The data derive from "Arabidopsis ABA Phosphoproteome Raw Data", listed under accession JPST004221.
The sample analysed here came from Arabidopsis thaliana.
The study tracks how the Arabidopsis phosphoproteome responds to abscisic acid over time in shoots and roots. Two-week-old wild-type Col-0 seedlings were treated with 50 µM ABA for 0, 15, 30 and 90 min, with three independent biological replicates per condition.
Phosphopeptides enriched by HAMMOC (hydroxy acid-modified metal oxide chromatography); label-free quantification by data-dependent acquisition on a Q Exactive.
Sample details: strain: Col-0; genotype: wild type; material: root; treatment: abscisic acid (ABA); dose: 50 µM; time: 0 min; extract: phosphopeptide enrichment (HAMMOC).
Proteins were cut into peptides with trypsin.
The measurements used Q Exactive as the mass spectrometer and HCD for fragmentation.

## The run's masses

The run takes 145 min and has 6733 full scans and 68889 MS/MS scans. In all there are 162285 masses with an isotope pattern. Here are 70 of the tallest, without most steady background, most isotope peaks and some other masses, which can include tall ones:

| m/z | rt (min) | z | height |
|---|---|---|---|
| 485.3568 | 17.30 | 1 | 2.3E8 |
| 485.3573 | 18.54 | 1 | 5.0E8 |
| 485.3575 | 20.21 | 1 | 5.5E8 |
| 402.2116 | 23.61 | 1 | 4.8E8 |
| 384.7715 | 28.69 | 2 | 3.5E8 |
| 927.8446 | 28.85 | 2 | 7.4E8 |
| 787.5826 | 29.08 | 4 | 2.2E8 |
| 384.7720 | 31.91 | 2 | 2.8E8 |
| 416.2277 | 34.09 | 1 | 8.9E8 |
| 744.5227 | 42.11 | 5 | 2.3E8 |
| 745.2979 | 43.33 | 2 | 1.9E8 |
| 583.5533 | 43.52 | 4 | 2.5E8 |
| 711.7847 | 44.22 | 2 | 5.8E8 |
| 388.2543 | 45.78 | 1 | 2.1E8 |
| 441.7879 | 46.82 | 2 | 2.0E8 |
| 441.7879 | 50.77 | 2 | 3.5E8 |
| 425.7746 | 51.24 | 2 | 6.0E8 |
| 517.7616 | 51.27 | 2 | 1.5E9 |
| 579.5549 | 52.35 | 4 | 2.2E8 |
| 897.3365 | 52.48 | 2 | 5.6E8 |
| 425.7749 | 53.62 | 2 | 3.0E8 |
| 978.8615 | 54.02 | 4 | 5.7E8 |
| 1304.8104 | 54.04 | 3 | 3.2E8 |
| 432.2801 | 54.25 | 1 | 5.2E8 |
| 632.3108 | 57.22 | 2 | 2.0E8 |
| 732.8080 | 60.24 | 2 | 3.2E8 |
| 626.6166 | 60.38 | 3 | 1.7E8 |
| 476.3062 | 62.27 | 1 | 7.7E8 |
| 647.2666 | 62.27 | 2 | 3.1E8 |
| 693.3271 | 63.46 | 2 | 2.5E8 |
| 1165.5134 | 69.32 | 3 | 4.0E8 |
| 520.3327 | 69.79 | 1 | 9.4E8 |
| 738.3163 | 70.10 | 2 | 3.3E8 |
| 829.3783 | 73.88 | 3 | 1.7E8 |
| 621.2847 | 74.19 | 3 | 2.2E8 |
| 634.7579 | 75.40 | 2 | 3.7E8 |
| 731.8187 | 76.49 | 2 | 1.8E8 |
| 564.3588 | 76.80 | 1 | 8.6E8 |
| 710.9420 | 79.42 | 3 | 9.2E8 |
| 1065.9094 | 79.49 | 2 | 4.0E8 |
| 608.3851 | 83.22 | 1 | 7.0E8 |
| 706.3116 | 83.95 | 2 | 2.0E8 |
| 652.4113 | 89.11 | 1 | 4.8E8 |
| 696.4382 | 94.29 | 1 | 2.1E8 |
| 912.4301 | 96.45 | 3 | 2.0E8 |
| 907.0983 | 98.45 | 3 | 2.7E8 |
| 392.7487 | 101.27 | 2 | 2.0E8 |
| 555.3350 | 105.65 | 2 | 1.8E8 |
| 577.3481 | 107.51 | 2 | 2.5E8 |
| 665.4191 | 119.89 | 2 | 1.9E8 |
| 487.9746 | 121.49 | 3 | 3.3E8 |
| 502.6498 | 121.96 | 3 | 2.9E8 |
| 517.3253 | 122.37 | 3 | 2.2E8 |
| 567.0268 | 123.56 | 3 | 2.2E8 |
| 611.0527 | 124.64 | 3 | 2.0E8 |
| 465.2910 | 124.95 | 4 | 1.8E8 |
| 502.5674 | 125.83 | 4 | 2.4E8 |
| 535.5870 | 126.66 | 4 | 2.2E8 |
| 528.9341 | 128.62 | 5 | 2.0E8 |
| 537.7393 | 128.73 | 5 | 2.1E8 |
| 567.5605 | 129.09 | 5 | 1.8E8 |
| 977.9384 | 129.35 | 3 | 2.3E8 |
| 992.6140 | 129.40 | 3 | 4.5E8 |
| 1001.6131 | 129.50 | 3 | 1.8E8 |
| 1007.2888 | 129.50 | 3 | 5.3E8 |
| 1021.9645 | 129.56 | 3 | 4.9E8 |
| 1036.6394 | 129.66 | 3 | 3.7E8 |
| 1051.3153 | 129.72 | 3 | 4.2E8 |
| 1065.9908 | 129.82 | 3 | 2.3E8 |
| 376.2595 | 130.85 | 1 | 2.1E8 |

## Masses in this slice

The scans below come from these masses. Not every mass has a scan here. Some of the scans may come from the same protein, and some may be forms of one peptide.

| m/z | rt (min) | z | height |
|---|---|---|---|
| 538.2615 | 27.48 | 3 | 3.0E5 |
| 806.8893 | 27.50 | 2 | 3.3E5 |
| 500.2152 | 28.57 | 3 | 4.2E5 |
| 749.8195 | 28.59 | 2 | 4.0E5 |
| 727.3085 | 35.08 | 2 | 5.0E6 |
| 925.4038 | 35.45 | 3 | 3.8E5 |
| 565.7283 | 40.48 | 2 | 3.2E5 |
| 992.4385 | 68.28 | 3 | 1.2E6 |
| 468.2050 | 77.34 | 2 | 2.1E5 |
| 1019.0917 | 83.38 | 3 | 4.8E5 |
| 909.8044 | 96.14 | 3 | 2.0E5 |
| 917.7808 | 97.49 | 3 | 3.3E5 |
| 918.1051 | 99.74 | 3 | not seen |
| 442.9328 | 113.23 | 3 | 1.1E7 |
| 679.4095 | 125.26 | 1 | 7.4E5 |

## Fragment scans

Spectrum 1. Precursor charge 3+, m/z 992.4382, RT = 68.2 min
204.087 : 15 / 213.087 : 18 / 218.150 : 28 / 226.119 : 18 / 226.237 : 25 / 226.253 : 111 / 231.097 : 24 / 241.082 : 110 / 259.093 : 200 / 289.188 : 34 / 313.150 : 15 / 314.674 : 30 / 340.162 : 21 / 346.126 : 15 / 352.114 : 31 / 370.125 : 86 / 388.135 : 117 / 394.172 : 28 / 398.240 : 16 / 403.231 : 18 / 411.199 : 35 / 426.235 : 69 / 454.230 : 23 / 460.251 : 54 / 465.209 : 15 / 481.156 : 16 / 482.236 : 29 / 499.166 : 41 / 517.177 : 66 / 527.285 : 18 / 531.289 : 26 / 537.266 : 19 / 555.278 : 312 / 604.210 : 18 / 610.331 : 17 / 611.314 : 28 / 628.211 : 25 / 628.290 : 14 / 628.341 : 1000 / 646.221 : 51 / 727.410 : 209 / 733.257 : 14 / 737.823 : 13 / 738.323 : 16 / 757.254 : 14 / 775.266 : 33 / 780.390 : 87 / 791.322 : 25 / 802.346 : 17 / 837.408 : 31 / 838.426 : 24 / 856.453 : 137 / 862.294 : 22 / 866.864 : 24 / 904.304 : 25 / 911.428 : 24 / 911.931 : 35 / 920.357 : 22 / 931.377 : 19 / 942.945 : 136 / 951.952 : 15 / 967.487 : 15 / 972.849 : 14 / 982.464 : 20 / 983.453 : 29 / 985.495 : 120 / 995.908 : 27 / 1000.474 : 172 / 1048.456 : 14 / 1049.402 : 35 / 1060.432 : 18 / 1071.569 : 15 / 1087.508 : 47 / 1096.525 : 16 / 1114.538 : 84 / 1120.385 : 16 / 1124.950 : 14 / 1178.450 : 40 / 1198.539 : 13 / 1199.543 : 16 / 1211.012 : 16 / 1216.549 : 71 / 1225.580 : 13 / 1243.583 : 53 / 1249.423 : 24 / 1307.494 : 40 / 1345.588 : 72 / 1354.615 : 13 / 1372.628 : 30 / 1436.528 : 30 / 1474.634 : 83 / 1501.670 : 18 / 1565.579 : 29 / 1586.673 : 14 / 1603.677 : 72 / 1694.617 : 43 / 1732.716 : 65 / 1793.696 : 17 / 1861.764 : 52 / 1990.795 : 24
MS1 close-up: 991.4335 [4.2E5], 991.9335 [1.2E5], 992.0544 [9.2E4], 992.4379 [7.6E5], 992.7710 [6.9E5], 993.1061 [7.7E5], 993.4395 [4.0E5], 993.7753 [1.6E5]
Candidate sequences:
  TPNIEPQGYSEEEEEEEEEVPAGNAAK (90%)
  PTNIEPQGYSEEEEEEEEEVPAGNAAK (10%)
Two adjacent residues could be the other way round.
Annotation under the best match: y2 = 218.150, PQ internal = 226.119, EE-CO internal = 231.097, EE-H2O internal = 241.082, EE internal = 259.093, y3 = 289.188, b3 = 313.150, y7++ = 314.674, PAGN internal = 340.162, SEE internal = 346.126, EEE-H2O internal = 370.125, EEE internal = 388.135, a4 = 398.240, y4 = 403.231, PAGNA internal = 411.199, b4 = 426.235, PNIE internal = 454.230, y5 = 460.251, PAGNAA internal = 482.236, EEEE internal = 517.177, a5 = 527.285, y6 = 531.289, b5-H2O = 537.266, b5 = 555.278, y7-NH3 = 611.314, y7 = 628.341, y8 = 727.410, b7 = 780.390, b8 = 837.408, y9 = 856.453, y10-H2O = 967.487, b9-H2O = 982.464, b9-NH3 = 983.453, y10 = 985.495, b9 = 1000.474, b10 = 1087.508, y11-H2O = 1096.525, y11 = 1114.538, b11-H2O = 1198.539, b11-H2O iso1 = 1199.543, y22++ = 1211.012, b11 = 1216.549, y12-H2O = 1225.580, y12 = 1243.583, b12 = 1345.588, y13-H2O = 1354.615, y13 = 1372.628, b13 = 1474.634, y14 = 1501.670, b14 = 1603.677, b15 = 1732.716, b16 = 1861.764, b17 = 1990.795

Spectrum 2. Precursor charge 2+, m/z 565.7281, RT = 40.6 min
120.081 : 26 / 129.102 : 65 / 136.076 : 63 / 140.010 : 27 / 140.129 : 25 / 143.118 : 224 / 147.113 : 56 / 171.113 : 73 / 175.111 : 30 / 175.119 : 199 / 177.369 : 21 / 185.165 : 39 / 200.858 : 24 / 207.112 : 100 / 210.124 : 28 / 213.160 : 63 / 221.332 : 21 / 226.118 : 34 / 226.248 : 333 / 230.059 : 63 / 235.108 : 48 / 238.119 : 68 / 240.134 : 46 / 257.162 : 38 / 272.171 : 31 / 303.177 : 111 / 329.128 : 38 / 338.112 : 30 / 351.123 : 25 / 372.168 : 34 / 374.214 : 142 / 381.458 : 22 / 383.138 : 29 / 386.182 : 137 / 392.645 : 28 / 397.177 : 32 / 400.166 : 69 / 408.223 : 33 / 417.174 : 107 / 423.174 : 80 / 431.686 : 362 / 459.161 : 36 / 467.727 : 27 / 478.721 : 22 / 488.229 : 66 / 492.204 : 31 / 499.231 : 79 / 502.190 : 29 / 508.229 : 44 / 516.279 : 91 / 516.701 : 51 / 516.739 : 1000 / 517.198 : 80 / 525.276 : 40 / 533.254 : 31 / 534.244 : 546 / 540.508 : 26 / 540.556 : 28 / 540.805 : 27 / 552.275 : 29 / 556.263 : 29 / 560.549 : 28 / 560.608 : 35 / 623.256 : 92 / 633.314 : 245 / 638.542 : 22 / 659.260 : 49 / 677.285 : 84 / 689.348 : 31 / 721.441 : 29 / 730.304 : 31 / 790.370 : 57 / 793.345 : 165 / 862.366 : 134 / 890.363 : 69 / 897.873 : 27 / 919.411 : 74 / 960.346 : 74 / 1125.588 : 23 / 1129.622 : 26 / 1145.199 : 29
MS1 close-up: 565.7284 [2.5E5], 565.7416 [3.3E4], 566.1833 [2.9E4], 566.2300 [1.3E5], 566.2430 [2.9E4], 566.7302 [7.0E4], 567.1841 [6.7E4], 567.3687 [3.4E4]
Candidate sequences:
  GLS[Phospho]C[Carbamidomethyl]VC[Carbamidomethyl]AQR (99%)
Annotation: a2 = 143.118, b2 = 171.113, y1 = 175.119, b3-H3PO4 = 240.134, y2 = 303.177, b3 = 338.112, y3 = 374.214, y6++ = 397.177, b4-H3PO4 = 400.166, y7-H3PO4++ = 431.686, y8-H3PO4++ = 488.229, b5-H3PO4 = 499.231, prec-H3PO4++ = 516.739, y4 = 534.244, y5 = 633.314, b6-H3PO4 = 659.260, b7-H3PO4 = 730.304, y6 = 793.345, y7-H3PO4 = 862.366, y7 = 960.346

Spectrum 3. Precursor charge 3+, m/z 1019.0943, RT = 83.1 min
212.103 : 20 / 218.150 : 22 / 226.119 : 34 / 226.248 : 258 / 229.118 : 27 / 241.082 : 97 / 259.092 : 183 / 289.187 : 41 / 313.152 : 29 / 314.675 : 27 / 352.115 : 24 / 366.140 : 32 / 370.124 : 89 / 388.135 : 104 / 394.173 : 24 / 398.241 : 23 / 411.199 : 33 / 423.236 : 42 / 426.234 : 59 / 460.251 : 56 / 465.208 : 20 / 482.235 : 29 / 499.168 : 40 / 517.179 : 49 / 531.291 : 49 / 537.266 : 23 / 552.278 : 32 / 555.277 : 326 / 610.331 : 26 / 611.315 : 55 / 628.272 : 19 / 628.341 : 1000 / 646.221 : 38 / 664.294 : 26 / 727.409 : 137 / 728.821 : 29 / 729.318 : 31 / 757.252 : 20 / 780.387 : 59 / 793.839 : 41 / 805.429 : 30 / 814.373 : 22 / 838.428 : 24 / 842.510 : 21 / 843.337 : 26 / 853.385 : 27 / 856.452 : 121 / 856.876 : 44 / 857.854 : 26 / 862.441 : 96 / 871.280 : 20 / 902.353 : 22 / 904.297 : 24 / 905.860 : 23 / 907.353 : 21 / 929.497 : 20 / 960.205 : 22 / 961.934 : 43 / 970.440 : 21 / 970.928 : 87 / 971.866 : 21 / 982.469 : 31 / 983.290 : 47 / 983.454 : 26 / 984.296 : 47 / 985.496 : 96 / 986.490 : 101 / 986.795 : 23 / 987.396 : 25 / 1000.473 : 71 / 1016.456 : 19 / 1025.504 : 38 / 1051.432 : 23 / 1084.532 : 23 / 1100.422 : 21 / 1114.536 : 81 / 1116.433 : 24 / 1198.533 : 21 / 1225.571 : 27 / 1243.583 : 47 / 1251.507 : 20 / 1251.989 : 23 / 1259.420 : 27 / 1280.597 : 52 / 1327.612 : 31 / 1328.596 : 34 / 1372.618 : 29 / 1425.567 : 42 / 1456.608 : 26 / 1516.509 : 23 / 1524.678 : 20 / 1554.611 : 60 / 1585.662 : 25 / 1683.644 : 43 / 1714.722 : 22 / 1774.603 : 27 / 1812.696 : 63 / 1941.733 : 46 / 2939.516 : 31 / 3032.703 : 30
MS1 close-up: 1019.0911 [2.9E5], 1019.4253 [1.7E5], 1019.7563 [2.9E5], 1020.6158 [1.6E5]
Against scan 1, this peptide measures about 79.97 Da heavier. Shared peaks include that scan's y7, y7++, y8, y9, y10, y11, y12 and y13. Shifted by that mass: scan 1's b12 to 1425.567, b13 to 1554.611, b14 to 1683.644, b15 to 1812.696, b16 to 1941.733.
Candidate sequences:
  TPNIEPQGYS[Phospho]EEEEEEEEEVPAGNAAK (98%)
Annotation: PN internal = 212.103, y2 = 218.150, PQ internal = 226.119, EV internal = 229.118, EE-H2O internal = 241.082, EE internal = 259.092, y3 = 289.187, b3 = 313.152, y7++ = 314.675, EEE-H2O internal = 370.124, EEE internal = 388.135, a4 = 398.241, PAGNA internal = 411.199, b4 = 426.234, y5 = 460.251, PAGNAA internal = 482.235, EEEE internal = 517.179, y6 = 531.291, b5-H2O = 537.266, b5 = 555.277, y7-NH3 = 611.315, y7 = 628.341, y8 = 727.409, b7 = 780.387, y9 = 856.452, b9-H2O = 982.469, b9-NH3 = 983.454, y10 = 985.496, b9 = 1000.473, y11 = 1114.536, b11-H3PO4 = 1198.533, y12-H2O = 1225.571, y12 = 1243.583, y13 = 1372.618, b12 = 1425.567, b13-H3PO4 = 1456.608, b13 = 1554.611, b14-H3PO4 = 1585.662, b14 = 1683.644, b15-H3PO4 = 1714.722, b15 = 1812.696, b16 = 1941.733

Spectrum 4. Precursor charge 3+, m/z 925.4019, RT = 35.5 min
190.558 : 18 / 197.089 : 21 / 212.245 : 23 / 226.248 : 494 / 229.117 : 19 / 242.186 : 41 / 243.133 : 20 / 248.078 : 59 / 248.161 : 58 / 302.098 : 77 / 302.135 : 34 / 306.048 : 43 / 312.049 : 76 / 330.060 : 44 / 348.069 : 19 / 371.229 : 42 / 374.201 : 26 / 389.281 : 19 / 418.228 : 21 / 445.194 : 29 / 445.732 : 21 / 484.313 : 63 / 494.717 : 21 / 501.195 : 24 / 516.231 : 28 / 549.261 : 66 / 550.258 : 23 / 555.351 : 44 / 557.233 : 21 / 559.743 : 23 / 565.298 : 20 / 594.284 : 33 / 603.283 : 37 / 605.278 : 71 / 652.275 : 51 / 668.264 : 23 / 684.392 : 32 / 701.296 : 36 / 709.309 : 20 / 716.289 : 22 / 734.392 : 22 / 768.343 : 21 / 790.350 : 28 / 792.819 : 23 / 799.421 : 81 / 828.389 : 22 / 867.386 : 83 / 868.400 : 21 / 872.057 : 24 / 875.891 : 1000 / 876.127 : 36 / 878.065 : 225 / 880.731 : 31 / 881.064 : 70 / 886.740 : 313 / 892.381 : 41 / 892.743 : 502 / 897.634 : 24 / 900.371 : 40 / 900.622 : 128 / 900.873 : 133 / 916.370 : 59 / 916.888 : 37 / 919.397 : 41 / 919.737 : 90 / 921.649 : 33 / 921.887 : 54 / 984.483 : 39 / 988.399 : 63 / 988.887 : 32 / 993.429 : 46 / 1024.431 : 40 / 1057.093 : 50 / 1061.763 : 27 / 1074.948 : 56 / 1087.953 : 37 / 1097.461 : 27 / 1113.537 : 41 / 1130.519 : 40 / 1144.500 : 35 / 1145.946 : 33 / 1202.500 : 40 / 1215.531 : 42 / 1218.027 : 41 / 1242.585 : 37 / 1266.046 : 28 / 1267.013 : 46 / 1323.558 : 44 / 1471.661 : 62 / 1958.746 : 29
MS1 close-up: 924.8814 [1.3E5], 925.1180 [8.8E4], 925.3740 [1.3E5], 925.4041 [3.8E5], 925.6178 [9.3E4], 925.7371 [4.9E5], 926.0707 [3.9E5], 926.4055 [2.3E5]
Candidate sequences:
  KLEIAEDGQEENDGEEGSKAETS[Phospho]TK (65%)
  KLEIAEDGQEENDGEEGSKAET[Phospho]STK (25%)
The doubt is over which residue is modified.
Annotation under the best match: b2 = 242.186, y2 = 248.161, EDG internal = 302.098, AET internal = 302.135, b3 = 371.229, y4-H3PO4 = 418.228, y9-H3PO4++ = 445.732, b4 = 484.313, y9++ = 494.717, QEEN internal = 501.195, b5 = 555.351, y12-H3PO4++ = 603.283, y12++ = 652.275, b6 = 684.392, y6 = 716.289, b7 = 799.421, prec-H3PO4+++ = 892.743, prec-H2O+++ = 919.397, prec-NH3+++ = 919.737, y18++ = 988.399, b10 = 1113.537, y21++ = 1145.946, y22++ = 1202.500, y23-H3PO4++ = 1218.027, b11 = 1242.585, y23++ = 1267.013, y24++ = 1323.558, b13 = 1471.661, y18-NH3 = 1958.746

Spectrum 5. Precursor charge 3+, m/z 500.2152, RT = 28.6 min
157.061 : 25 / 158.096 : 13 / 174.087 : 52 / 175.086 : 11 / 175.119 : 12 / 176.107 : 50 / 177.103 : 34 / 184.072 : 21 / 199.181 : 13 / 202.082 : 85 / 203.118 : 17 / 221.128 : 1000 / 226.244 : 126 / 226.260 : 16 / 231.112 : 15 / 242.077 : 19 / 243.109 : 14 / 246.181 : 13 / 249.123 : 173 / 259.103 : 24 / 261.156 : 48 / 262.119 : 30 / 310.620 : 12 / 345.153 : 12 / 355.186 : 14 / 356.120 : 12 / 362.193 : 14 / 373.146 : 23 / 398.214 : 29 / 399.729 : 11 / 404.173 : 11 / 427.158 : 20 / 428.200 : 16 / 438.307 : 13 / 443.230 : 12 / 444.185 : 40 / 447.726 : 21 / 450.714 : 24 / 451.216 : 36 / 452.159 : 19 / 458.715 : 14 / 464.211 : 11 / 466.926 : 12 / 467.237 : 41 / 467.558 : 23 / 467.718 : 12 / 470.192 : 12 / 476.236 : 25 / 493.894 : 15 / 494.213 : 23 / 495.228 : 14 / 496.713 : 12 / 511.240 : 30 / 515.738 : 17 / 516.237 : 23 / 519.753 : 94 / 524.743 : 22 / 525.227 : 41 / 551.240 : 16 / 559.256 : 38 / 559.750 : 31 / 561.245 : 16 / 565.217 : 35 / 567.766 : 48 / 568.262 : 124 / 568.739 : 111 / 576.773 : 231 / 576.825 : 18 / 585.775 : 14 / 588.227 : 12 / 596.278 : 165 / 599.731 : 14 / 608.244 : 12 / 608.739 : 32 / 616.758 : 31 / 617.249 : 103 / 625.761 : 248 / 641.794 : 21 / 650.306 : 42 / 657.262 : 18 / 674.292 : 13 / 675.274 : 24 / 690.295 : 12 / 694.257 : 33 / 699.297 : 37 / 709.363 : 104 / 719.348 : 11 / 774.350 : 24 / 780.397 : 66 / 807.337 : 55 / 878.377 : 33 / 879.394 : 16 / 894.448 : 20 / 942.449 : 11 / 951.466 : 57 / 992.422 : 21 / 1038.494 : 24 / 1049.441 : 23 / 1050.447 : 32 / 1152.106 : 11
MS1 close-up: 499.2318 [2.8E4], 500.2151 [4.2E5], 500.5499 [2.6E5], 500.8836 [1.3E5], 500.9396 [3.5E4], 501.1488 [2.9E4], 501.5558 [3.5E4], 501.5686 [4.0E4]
Candidate sequences:
  TFNSGNALES[Phospho]HNK (99%)
Annotation: NS-CO internal = 174.087, NS-H2O internal = 184.072, NS internal = 202.082, a2 = 221.128, b2-H2O = 231.112, GNA internal = 243.109, b2 = 249.123, NSG internal = 259.103, y2 = 261.156, FN internal = 262.119, b3-H2O = 345.153, y6-H3PO4++ = 355.186, NSGN internal = 373.146, y3 = 398.214, y6++ = 404.173, y8-H3PO4++ = 447.726, y4-H3PO4 = 467.237, prec-H3PO4+++ = 467.558, y9-H3PO4++ = 476.236, prec-H2O+++ = 494.213, y8++ = 496.713, y10-H3PO4++ = 519.753, y9++ = 525.227, y4 = 565.217, y10++ = 568.739, y11-H3PO4++ = 576.773, y5-H3PO4 = 596.278, y11-H2O++ = 616.758, y11-NH3++ = 617.249, y11++ = 625.761, y12-H3PO4++ = 650.306, b7-H2O = 674.292, b7-NH3 = 675.274, y12-H2O++ = 690.295, y5 = 694.257, y12++ = 699.297, y6-H3PO4 = 709.363, y7-H3PO4 = 780.397, y6 = 807.337, y7 = 878.377, y8-H3PO4 = 894.448, y9-H3PO4 = 951.466, y8 = 992.422, y10-H3PO4 = 1038.494, y9 = 1049.441

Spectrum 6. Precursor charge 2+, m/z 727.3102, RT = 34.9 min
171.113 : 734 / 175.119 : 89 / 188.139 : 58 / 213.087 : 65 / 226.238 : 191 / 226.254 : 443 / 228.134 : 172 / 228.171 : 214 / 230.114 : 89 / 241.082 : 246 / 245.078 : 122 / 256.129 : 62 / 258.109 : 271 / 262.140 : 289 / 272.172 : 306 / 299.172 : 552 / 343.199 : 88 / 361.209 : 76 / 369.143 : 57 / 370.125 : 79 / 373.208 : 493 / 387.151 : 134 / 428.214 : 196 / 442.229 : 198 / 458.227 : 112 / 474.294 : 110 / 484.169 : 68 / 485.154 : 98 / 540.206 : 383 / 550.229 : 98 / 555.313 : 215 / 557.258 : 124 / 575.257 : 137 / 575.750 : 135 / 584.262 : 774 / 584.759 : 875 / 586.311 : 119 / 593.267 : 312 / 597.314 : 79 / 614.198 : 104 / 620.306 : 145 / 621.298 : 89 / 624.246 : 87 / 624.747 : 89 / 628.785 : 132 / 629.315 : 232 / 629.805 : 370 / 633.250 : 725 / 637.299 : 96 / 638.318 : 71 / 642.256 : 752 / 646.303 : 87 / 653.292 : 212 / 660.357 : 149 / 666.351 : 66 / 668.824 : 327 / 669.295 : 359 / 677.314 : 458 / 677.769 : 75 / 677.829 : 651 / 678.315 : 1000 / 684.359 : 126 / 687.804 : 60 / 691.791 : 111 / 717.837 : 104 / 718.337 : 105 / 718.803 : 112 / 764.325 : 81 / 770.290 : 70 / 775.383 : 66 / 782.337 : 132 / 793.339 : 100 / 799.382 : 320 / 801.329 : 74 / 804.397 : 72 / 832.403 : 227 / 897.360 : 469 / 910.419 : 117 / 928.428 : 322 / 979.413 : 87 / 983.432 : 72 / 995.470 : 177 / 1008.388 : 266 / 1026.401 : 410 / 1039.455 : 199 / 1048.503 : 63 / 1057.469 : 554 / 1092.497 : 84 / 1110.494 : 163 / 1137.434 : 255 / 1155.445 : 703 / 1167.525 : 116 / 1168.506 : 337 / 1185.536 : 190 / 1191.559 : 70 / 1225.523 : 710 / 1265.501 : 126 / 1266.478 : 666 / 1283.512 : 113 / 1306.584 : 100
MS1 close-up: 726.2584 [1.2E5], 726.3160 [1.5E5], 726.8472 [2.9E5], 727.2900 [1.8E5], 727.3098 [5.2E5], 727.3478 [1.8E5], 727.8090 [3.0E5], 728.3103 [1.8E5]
Candidate sequences:
  AVQEEDELS[Phospho]PEK (99%)
Annotation: b2 = 171.113, VQ internal = 228.134, QE-CO internal = 230.114, ED internal = 245.078, QE internal = 258.109, b3 = 299.172, QEE-H2O internal = 369.143, y3 = 373.208, QEE internal = 387.151, b4 = 428.214, y4-H3PO4 = 442.229, y4 = 540.206, y5-H3PO4 = 555.313, b5 = 557.258, y10-H3PO4++ = 593.267, y10-H2O++ = 633.250, y10++ = 642.256, y5 = 653.292, prec-H3PO4++ = 678.315, y6-H3PO4 = 684.359, y11++ = 691.791, y6-H2O = 764.325, y6 = 782.337, y7-H3PO4 = 799.382, b7 = 801.329, y7 = 897.360, y8-H3PO4 = 928.428, b9-H3PO4 = 983.432, y8-H2O = 1008.388, y8 = 1026.401, y9-H3PO4 = 1057.469, y9-H2O = 1137.434, y9 = 1155.445, y10-H3PO4 = 1185.536, y10-H2O = 1265.501, y10-NH3 = 1266.478, y10 = 1283.512
Looks chimeric with: VKDDYGDGELVDK, charge 2, m/z 726.85; its peaks: b2 = 228.171, y2 = 262.140, b3 = 343.199, y3 = 361.209, b4 = 458.227, y4 = 474.294, y6 = 660.357, y7 = 775.383, b7 = 793.339, y8 = 832.403, y9 = 995.470, y10 = 1110.494, b11 = 1191.559, y11 = 1225.523, b12 = 1306.584

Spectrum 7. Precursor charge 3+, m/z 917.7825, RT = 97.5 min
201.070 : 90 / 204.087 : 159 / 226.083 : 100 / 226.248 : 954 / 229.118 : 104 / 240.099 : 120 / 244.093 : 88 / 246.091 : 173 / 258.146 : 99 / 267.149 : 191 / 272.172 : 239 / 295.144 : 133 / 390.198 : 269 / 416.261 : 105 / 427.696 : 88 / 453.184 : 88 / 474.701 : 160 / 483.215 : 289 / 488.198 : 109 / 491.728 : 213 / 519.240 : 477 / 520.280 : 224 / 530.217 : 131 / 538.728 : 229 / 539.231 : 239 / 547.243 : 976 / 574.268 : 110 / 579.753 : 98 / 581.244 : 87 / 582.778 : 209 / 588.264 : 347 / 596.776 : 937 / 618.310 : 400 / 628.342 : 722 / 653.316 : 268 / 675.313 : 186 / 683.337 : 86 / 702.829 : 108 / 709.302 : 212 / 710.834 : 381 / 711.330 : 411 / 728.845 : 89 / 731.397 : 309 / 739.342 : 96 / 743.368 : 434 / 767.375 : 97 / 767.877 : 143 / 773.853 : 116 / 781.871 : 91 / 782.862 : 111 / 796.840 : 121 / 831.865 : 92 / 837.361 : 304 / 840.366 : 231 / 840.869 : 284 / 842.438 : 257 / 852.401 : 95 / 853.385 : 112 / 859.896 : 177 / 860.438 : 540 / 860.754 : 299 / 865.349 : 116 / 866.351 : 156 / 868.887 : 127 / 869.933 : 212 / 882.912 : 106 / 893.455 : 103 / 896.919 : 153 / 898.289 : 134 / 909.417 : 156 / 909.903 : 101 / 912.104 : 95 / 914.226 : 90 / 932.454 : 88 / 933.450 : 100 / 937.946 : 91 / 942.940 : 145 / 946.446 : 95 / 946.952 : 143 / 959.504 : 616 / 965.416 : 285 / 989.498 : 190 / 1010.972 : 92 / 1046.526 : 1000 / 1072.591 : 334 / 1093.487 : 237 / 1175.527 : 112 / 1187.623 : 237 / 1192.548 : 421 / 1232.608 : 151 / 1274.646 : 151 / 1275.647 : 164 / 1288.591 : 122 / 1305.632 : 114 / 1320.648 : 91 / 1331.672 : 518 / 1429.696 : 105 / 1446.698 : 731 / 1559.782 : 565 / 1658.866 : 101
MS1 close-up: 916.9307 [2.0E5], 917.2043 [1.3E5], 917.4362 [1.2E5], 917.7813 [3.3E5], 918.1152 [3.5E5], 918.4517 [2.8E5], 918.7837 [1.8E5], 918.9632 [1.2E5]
Candidate sequences:
  SNNHQQQQQVLDGSDIVELVENEK (99%)
Annotation: EN-H2O internal = 226.083, LD internal = 229.118, EN internal = 244.093, y2-H2O = 258.146, y3 = 390.198, b4 = 453.184, b8-NH3++ = 474.701, b8++ = 483.215, y4 = 519.240, b9-NH3++ = 538.728, b9-NH3++ iso1 = 539.231, b9++ = 547.243, b5 = 581.244, b10-NH3++ = 588.264, b10++ = 596.776, y5 = 618.310, b11++ = 653.316, b6 = 709.302, b12++ = 710.834, b12++ iso1 = 711.330, y6 = 731.397, b13++ = 739.342, b14-H2O++ = 773.853, b14++ = 782.862, b15-NH3++ = 831.865, b7 = 837.361, b15++ = 840.366, b15++ iso1 = 840.869, y7-H2O = 842.438, y7 = 860.438, b16++ = 896.919, prec-NH3+++ = 912.104, b17-NH3++ = 937.946, b17++ = 946.446, b17++ iso1 = 946.952, y8 = 959.504, b8 = 965.416, b18++ = 1010.972, y9 = 1072.591, b9 = 1093.487, b10-NH3 = 1175.527, y10 = 1187.623, b10 = 1192.548, y11 = 1274.646, y11 iso1 = 1275.647, b11-NH3 = 1288.591, b11 = 1305.632, y12 = 1331.672, y13 = 1446.698, y14 = 1559.782, y15 = 1658.866

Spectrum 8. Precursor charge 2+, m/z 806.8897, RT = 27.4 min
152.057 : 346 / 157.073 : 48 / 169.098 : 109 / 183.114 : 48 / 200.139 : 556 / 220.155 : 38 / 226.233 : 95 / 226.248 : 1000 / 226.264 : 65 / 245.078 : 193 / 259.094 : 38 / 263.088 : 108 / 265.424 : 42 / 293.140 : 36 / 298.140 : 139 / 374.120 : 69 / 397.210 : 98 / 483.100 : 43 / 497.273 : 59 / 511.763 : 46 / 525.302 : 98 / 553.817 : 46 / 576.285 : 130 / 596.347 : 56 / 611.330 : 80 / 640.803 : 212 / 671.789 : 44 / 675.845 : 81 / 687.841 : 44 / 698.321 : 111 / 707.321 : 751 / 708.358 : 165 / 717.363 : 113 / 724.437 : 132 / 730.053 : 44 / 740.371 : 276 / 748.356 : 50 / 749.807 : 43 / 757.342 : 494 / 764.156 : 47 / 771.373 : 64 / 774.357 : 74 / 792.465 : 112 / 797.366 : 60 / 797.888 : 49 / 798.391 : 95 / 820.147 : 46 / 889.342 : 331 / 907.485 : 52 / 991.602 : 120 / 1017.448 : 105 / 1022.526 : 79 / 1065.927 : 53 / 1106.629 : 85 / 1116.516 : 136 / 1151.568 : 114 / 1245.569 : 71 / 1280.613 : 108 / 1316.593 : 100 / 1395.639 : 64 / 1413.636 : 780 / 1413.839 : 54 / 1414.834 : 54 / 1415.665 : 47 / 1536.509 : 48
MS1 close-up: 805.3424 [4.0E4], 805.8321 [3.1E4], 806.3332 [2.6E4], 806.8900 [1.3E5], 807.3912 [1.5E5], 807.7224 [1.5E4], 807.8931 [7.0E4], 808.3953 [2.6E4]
Candidate sequences:
  AKPAEVKPAVDDEED (99%)
Annotation: PA internal = 169.098, b2-NH3 = 183.114, b2 = 200.139, y2-H2O = 245.078, EE internal = 259.094, y2 = 263.088, PAE internal = 298.140, y3-H2O = 374.120, PAEV internal = 397.210, b5 = 497.273, PAEVK internal = 525.302, b11++ = 553.817, b6 = 596.347, b12++ = 611.330, b13++ = 675.845, y13-H2O++ = 698.321, y13++ = 707.321, b7 = 724.437, b14++ = 740.371, y14++ = 771.373, prec-H2O++ = 797.888, prec-NH3++ = 798.391, y8 = 889.342, b10 = 991.602, y9 = 1017.448, b11 = 1106.629, y10 = 1116.516, y11 = 1245.569, y12 = 1316.593, y13-H2O = 1395.639, y13 = 1413.636

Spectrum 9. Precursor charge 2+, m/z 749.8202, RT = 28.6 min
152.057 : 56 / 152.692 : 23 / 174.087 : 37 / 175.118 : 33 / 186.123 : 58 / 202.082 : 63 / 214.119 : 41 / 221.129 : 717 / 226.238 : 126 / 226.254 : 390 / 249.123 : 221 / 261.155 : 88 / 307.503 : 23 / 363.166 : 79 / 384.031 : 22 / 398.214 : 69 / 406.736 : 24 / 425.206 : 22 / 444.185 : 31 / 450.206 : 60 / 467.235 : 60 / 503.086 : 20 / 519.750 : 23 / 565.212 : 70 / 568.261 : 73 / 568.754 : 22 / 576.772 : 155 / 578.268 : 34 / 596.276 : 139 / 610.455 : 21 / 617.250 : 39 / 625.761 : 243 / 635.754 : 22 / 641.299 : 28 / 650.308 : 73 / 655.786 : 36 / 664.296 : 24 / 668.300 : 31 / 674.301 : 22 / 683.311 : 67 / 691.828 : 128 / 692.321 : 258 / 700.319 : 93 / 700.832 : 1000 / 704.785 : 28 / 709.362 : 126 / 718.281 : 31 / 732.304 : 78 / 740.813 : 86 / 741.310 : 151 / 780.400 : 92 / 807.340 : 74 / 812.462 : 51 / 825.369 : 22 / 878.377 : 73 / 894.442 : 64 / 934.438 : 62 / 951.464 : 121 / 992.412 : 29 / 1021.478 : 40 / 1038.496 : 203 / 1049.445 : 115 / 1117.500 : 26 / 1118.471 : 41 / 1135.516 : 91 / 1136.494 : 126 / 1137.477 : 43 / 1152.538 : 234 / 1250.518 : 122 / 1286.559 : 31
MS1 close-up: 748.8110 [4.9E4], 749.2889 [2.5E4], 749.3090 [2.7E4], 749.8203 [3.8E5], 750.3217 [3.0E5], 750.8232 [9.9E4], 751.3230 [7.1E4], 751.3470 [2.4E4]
Same neutral mass as scan 5, in a different charge state and at about the same time. Recurring here: scan 5's y2, y3, y4, y6, y7, y8, y9 and y11++.
Candidate sequences:
  TFNSGNALES[Phospho]HNK (99%)
Annotation: NS-CO internal = 174.087, NS internal = 202.082, a2 = 221.129, b2 = 249.123, y2 = 261.155, b3 = 363.166, y3 = 398.214, y4-H3PO4 = 467.235, y10-H3PO4++ = 519.750, y4 = 565.212, y11-H3PO4++ = 576.772, y5-H3PO4 = 596.276, y11-NH3++ = 617.250, y11++ = 625.761, y12-H3PO4++ = 650.308, prec-H3PO4++ = 700.832, y6-H3PO4 = 709.362, prec-H2O++ = 740.813, prec-NH3++ = 741.310, y7-H3PO4 = 780.400, y6 = 807.340, y7 = 878.377, y8-H3PO4 = 894.442, y9-H3PO4 = 951.464, y8 = 992.412, y10-H3PO4 = 1038.496, y9 = 1049.445, y10-H2O = 1118.471, y11-H3PO4 = 1152.538, y11 = 1250.518

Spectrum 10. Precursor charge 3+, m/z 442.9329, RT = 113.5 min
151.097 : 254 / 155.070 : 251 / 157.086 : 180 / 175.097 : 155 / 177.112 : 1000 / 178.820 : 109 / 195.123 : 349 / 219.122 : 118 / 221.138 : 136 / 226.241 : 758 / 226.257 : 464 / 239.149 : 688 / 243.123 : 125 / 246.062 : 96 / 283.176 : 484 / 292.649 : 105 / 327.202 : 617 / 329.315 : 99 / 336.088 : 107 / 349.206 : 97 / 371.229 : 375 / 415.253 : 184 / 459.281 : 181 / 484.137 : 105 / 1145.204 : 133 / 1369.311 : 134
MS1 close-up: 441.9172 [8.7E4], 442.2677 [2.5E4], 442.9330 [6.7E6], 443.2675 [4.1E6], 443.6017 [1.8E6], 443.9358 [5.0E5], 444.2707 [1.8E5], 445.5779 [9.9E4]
Candidate sequences: unidentified

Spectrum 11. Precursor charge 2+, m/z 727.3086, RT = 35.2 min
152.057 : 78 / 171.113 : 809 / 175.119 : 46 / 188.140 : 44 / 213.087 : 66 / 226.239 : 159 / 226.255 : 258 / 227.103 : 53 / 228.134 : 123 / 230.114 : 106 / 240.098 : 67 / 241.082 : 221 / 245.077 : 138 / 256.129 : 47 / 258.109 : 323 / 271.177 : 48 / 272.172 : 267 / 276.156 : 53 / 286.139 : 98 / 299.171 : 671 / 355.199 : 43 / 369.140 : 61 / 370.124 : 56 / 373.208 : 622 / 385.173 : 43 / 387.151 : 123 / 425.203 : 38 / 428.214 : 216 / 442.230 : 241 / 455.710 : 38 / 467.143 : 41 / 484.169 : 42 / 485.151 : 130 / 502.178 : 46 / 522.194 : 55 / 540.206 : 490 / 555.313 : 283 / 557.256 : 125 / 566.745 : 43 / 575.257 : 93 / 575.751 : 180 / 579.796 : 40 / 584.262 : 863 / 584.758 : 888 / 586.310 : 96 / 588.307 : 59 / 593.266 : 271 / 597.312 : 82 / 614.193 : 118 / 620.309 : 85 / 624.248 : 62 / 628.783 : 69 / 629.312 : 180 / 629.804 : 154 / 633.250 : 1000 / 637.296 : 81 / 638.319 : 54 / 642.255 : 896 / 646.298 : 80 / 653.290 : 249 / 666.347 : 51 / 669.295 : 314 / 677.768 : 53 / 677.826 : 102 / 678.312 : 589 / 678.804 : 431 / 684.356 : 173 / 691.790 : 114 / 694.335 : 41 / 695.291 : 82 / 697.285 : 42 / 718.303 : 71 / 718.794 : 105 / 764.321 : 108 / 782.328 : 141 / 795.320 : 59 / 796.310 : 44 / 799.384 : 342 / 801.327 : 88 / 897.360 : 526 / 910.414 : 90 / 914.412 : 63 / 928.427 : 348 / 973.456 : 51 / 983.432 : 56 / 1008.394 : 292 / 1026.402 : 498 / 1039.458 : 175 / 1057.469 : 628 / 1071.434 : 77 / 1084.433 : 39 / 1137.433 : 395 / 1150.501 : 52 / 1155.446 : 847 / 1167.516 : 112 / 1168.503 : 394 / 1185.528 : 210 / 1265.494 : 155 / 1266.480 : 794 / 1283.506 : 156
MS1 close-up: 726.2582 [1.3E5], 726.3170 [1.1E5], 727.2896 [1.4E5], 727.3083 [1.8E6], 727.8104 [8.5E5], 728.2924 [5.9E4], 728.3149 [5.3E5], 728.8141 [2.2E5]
Same precursor as scan 6 and at about the same time. Shared peaks include scan 6's y5, y6, y7, y8, y9, y10, y10++ and y11++.
Candidate sequences:
  AVQEEDELS[Phospho]PEK (99%)
Annotation: b2 = 171.113, PE internal = 227.103, VQ internal = 228.134, QE-CO internal = 230.114, QE-H2O internal = 240.098, ED internal = 245.077, QE internal = 258.109, a3 = 271.177, y2 = 276.156, b3 = 299.171, y3-H2O = 355.199, QEE-H2O internal = 369.140, y3 = 373.208, QEE internal = 387.151, b4 = 428.214, y4-H3PO4 = 442.230, QEED internal = 502.178, y4-H2O = 522.194, y4 = 540.206, y5-H3PO4 = 555.313, b5 = 557.256, y10-H3PO4++ = 593.266, y10-H2O++ = 633.250, y10++ = 642.255, y5 = 653.290, y6-H3PO4 = 684.356, y11++ = 691.790, prec-H2O++ = 718.303, prec-NH3++ = 718.794, y6-H2O = 764.321, y6 = 782.328, y7-H3PO4 = 799.384, b7 = 801.327, y7 = 897.360, b8 = 914.412, y8-H3PO4 = 928.427, b9-H3PO4 = 983.432, y8-H2O = 1008.394, y8 = 1026.402, y9-H3PO4 = 1057.469, y9-H2O = 1137.433, y9 = 1155.446, y10-H3PO4 = 1185.528, y10-H2O = 1265.494, y10-NH3 = 1266.480, y10 = 1283.506

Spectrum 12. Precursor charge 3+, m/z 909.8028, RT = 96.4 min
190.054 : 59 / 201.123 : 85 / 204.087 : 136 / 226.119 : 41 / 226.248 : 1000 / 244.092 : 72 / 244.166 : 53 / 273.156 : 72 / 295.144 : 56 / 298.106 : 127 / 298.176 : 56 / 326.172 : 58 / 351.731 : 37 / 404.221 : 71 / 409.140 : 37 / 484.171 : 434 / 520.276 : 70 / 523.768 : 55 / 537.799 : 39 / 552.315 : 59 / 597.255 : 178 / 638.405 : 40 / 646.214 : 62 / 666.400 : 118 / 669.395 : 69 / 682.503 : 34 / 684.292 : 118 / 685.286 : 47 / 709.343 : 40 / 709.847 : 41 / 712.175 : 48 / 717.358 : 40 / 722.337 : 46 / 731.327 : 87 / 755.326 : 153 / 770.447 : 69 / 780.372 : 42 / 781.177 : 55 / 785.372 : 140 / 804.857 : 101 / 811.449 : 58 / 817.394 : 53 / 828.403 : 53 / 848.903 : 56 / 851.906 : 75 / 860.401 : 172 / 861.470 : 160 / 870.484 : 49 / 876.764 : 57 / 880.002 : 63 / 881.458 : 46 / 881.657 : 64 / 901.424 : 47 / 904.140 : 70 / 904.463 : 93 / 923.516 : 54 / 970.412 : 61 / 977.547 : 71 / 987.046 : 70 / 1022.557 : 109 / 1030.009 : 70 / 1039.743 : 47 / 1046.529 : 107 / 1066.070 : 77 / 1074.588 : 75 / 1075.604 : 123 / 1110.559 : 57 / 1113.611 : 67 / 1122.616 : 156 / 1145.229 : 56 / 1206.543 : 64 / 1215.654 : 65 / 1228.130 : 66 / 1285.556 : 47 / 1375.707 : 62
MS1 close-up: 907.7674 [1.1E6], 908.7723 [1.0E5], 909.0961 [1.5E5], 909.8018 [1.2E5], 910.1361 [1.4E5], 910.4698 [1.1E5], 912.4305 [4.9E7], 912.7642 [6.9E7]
Candidate sequences:
  SGKPVTVTPEEGILIHVSQASLGEC[Trioxidation]K (30%)
Annotation: b3 = 273.156, y2 = 298.106, PVT internal = 298.176, y3-H2O = 409.140, y4 = 484.171, b6-H2O = 552.315, y5 = 597.255, b7 = 669.395, y6 = 684.292, y7 = 755.326, b8 = 770.447, b17-H2O++ = 870.484, prec-NH3+++ = 904.140, y9 = 970.412, b19++ = 987.046, b20++ = 1022.557, y19++ = 1030.009, b21++ = 1066.070, b22-H2O++ = 1113.611, b22++ = 1122.616, y11 = 1206.543, b24++ = 1215.654, y23++ = 1228.130

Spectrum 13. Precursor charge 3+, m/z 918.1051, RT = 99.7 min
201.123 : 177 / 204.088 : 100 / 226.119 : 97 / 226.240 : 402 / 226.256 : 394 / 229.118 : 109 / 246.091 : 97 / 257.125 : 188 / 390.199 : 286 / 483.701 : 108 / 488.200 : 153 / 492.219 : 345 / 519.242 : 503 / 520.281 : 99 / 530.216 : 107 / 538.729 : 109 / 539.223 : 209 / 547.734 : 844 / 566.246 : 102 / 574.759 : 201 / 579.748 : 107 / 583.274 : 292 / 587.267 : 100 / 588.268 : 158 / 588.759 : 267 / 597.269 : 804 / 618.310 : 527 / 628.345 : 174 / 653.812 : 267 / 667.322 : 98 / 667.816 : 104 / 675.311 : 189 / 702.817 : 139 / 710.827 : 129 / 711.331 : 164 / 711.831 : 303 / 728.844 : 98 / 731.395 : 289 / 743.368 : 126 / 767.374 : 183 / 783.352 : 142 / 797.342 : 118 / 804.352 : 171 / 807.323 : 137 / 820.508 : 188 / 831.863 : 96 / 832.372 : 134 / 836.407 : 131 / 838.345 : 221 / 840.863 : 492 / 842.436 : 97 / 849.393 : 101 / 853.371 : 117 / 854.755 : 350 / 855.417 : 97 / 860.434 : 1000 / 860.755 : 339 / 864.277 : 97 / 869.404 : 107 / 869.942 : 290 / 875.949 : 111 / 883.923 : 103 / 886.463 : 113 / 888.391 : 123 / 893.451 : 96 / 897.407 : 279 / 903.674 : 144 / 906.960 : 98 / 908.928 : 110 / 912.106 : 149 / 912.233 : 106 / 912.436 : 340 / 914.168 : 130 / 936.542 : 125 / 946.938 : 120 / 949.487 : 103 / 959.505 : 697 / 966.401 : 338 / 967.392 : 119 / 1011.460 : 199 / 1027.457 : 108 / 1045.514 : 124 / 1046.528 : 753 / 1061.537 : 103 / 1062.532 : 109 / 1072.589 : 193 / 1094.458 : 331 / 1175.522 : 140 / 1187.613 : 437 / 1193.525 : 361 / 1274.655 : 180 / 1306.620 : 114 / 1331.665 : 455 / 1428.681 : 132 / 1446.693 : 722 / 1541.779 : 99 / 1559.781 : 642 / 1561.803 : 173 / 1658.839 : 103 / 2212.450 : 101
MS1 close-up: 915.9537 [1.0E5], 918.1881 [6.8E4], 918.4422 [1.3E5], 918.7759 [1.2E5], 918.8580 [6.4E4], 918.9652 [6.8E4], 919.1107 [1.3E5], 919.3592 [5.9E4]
Candidate sequences:
  SN[Deamidated]NHQQQQQVLDGSDIVELVENEK (45%)
  SNN[Deamidated]HQQQQQVLDGSDIVELVENEK (40%)
  SNNHQQ[Deamidated]QQQVLDGSDIVELVENEK (5%)
The doubt is over which residue is modified.
Annotation under the best match: LD-CO internal = 201.123, LD internal = 229.118, QQ internal = 257.125, y3 = 390.199, b8++ = 483.701, y4 = 519.242, b9-H2O++ = 538.729, b9-NH3++ = 539.223, b9++ = 547.734, b10-H2O++ = 588.268, b10-NH3++ = 588.759, b10++ = 597.269, y5 = 618.310, b11++ = 653.812, b12-NH3++ = 702.817, b12++ = 711.331, y6 = 731.395, b14++ = 783.352, b15-H2O++ = 831.863, b15-H2O++ iso1 = 832.372, b7 = 838.345, b15++ = 840.863, y7-H2O = 842.436, y7 = 860.434, b16-H2O++ = 888.391, b16++ = 897.407, prec-H2O+++ = 912.106, prec-NH3+++ = 912.436, b17++ = 946.938, y8 = 959.505, b8 = 966.401, b18++ = 1011.460, y9 = 1072.589, b9 = 1094.458, b10-H2O = 1175.522, y10 = 1187.613, b10 = 1193.525, y11 = 1274.655, b11 = 1306.620, y12 = 1331.665, y13-H2O = 1428.681, y13 = 1446.693, y14-H2O = 1541.779, y14 = 1559.781, y15 = 1658.839

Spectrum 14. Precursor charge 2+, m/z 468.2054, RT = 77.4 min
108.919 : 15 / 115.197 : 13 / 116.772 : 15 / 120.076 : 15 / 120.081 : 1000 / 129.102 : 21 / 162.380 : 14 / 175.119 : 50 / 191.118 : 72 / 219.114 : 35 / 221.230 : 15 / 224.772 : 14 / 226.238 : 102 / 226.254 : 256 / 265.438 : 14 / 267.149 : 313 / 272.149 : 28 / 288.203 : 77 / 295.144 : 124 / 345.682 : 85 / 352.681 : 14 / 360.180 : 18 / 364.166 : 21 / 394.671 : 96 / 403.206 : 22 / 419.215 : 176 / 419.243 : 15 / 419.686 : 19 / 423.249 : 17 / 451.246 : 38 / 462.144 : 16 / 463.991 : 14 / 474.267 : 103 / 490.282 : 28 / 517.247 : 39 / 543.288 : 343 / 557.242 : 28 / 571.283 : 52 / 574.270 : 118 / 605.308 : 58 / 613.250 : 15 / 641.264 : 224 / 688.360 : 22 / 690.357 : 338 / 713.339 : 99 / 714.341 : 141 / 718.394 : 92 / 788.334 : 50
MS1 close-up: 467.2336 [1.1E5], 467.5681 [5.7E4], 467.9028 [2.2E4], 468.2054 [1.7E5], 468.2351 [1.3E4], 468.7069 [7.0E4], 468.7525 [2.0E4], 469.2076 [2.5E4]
Candidate sequences:
  FFS[Phospho]GELR (80%)
Annotation: imm. F = 120.081, y1 = 175.119, a2 = 267.149, y5-H3PO4++ = 272.149, y2 = 288.203, b2 = 295.144, y6-H3PO4++ = 345.682, b3-H3PO4 = 364.166, y6++ = 394.671, prec-H3PO4++ = 419.215, b3 = 462.144, y4 = 474.267, y5-H3PO4 = 543.288, y5 = 641.264, y6-H3PO4 = 690.357, y6 = 788.334

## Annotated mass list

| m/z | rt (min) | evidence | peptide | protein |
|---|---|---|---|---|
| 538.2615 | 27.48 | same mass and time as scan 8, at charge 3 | AKPAEVKPAVDDEED | HDT1 |
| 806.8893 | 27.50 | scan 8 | AKPAEVKPAVDDEED | HDT1 |
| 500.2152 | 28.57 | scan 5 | TFNSGNALES[Phospho]HNK | HDT1 |
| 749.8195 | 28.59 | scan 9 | TFNSGNALES[Phospho]HNK | HDT1 |
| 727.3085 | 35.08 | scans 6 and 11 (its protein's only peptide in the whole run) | AVQEEDELS[Phospho]PEK | RPN11 (rests on one peptide) |
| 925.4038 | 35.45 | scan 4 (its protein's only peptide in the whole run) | KLEIAEDGQEENDGEEGSKAETS[Phospho]TK (site uncertain) | MAP2B (rests on one peptide) |
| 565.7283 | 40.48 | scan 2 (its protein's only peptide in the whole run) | GLS[Phospho]C[Carbamidomethyl]VC[Carbamidomethyl]AQR | hypothetical protein (A0A178VNG3) (rests on one peptide) |
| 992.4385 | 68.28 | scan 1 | TPNIEPQGYSEEEEEEEEEVPAGNAAK | HDT1 |
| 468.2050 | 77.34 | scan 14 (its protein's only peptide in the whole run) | FFS[Phospho]GELR (uncertain) | At1g16220, if the peptide is right (rests on one peptide) |
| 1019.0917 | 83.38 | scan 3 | TPNIEPQGYS[Phospho]EEEEEEEEEVPAGNAAK | HDT1 |
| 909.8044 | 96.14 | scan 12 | SGKPVTVTPEEGILIHVSQASLGEC[Trioxidation]K (only a guess) | HDT1, if the peptide is right |
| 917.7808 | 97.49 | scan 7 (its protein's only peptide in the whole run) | SNNHQQQQQVLDGSDIVELVENEK | EF-hand domain-containing protein (A0A178V2T0) (rests on one peptide) |
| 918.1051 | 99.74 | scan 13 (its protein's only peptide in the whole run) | SN[Deamidated]NHQQQQQVLDGSDIVELVENEK (site uncertain) | EF-hand domain-containing protein (A0A178V2T0) (rests on one peptide) |
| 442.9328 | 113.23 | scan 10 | probably an ethoxylated polymer, one of a series with steps of C2H4O | - |
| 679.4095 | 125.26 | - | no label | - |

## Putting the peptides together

- Scans 1, 3, 5, 8 and 9: 3 peptides of Histone deacetylase HDT1 (HDT1, Q9FVE6). These scans cover residues 94-120, 127-141 and 226-238 of its 245 residues. Scan 12 may belong here too.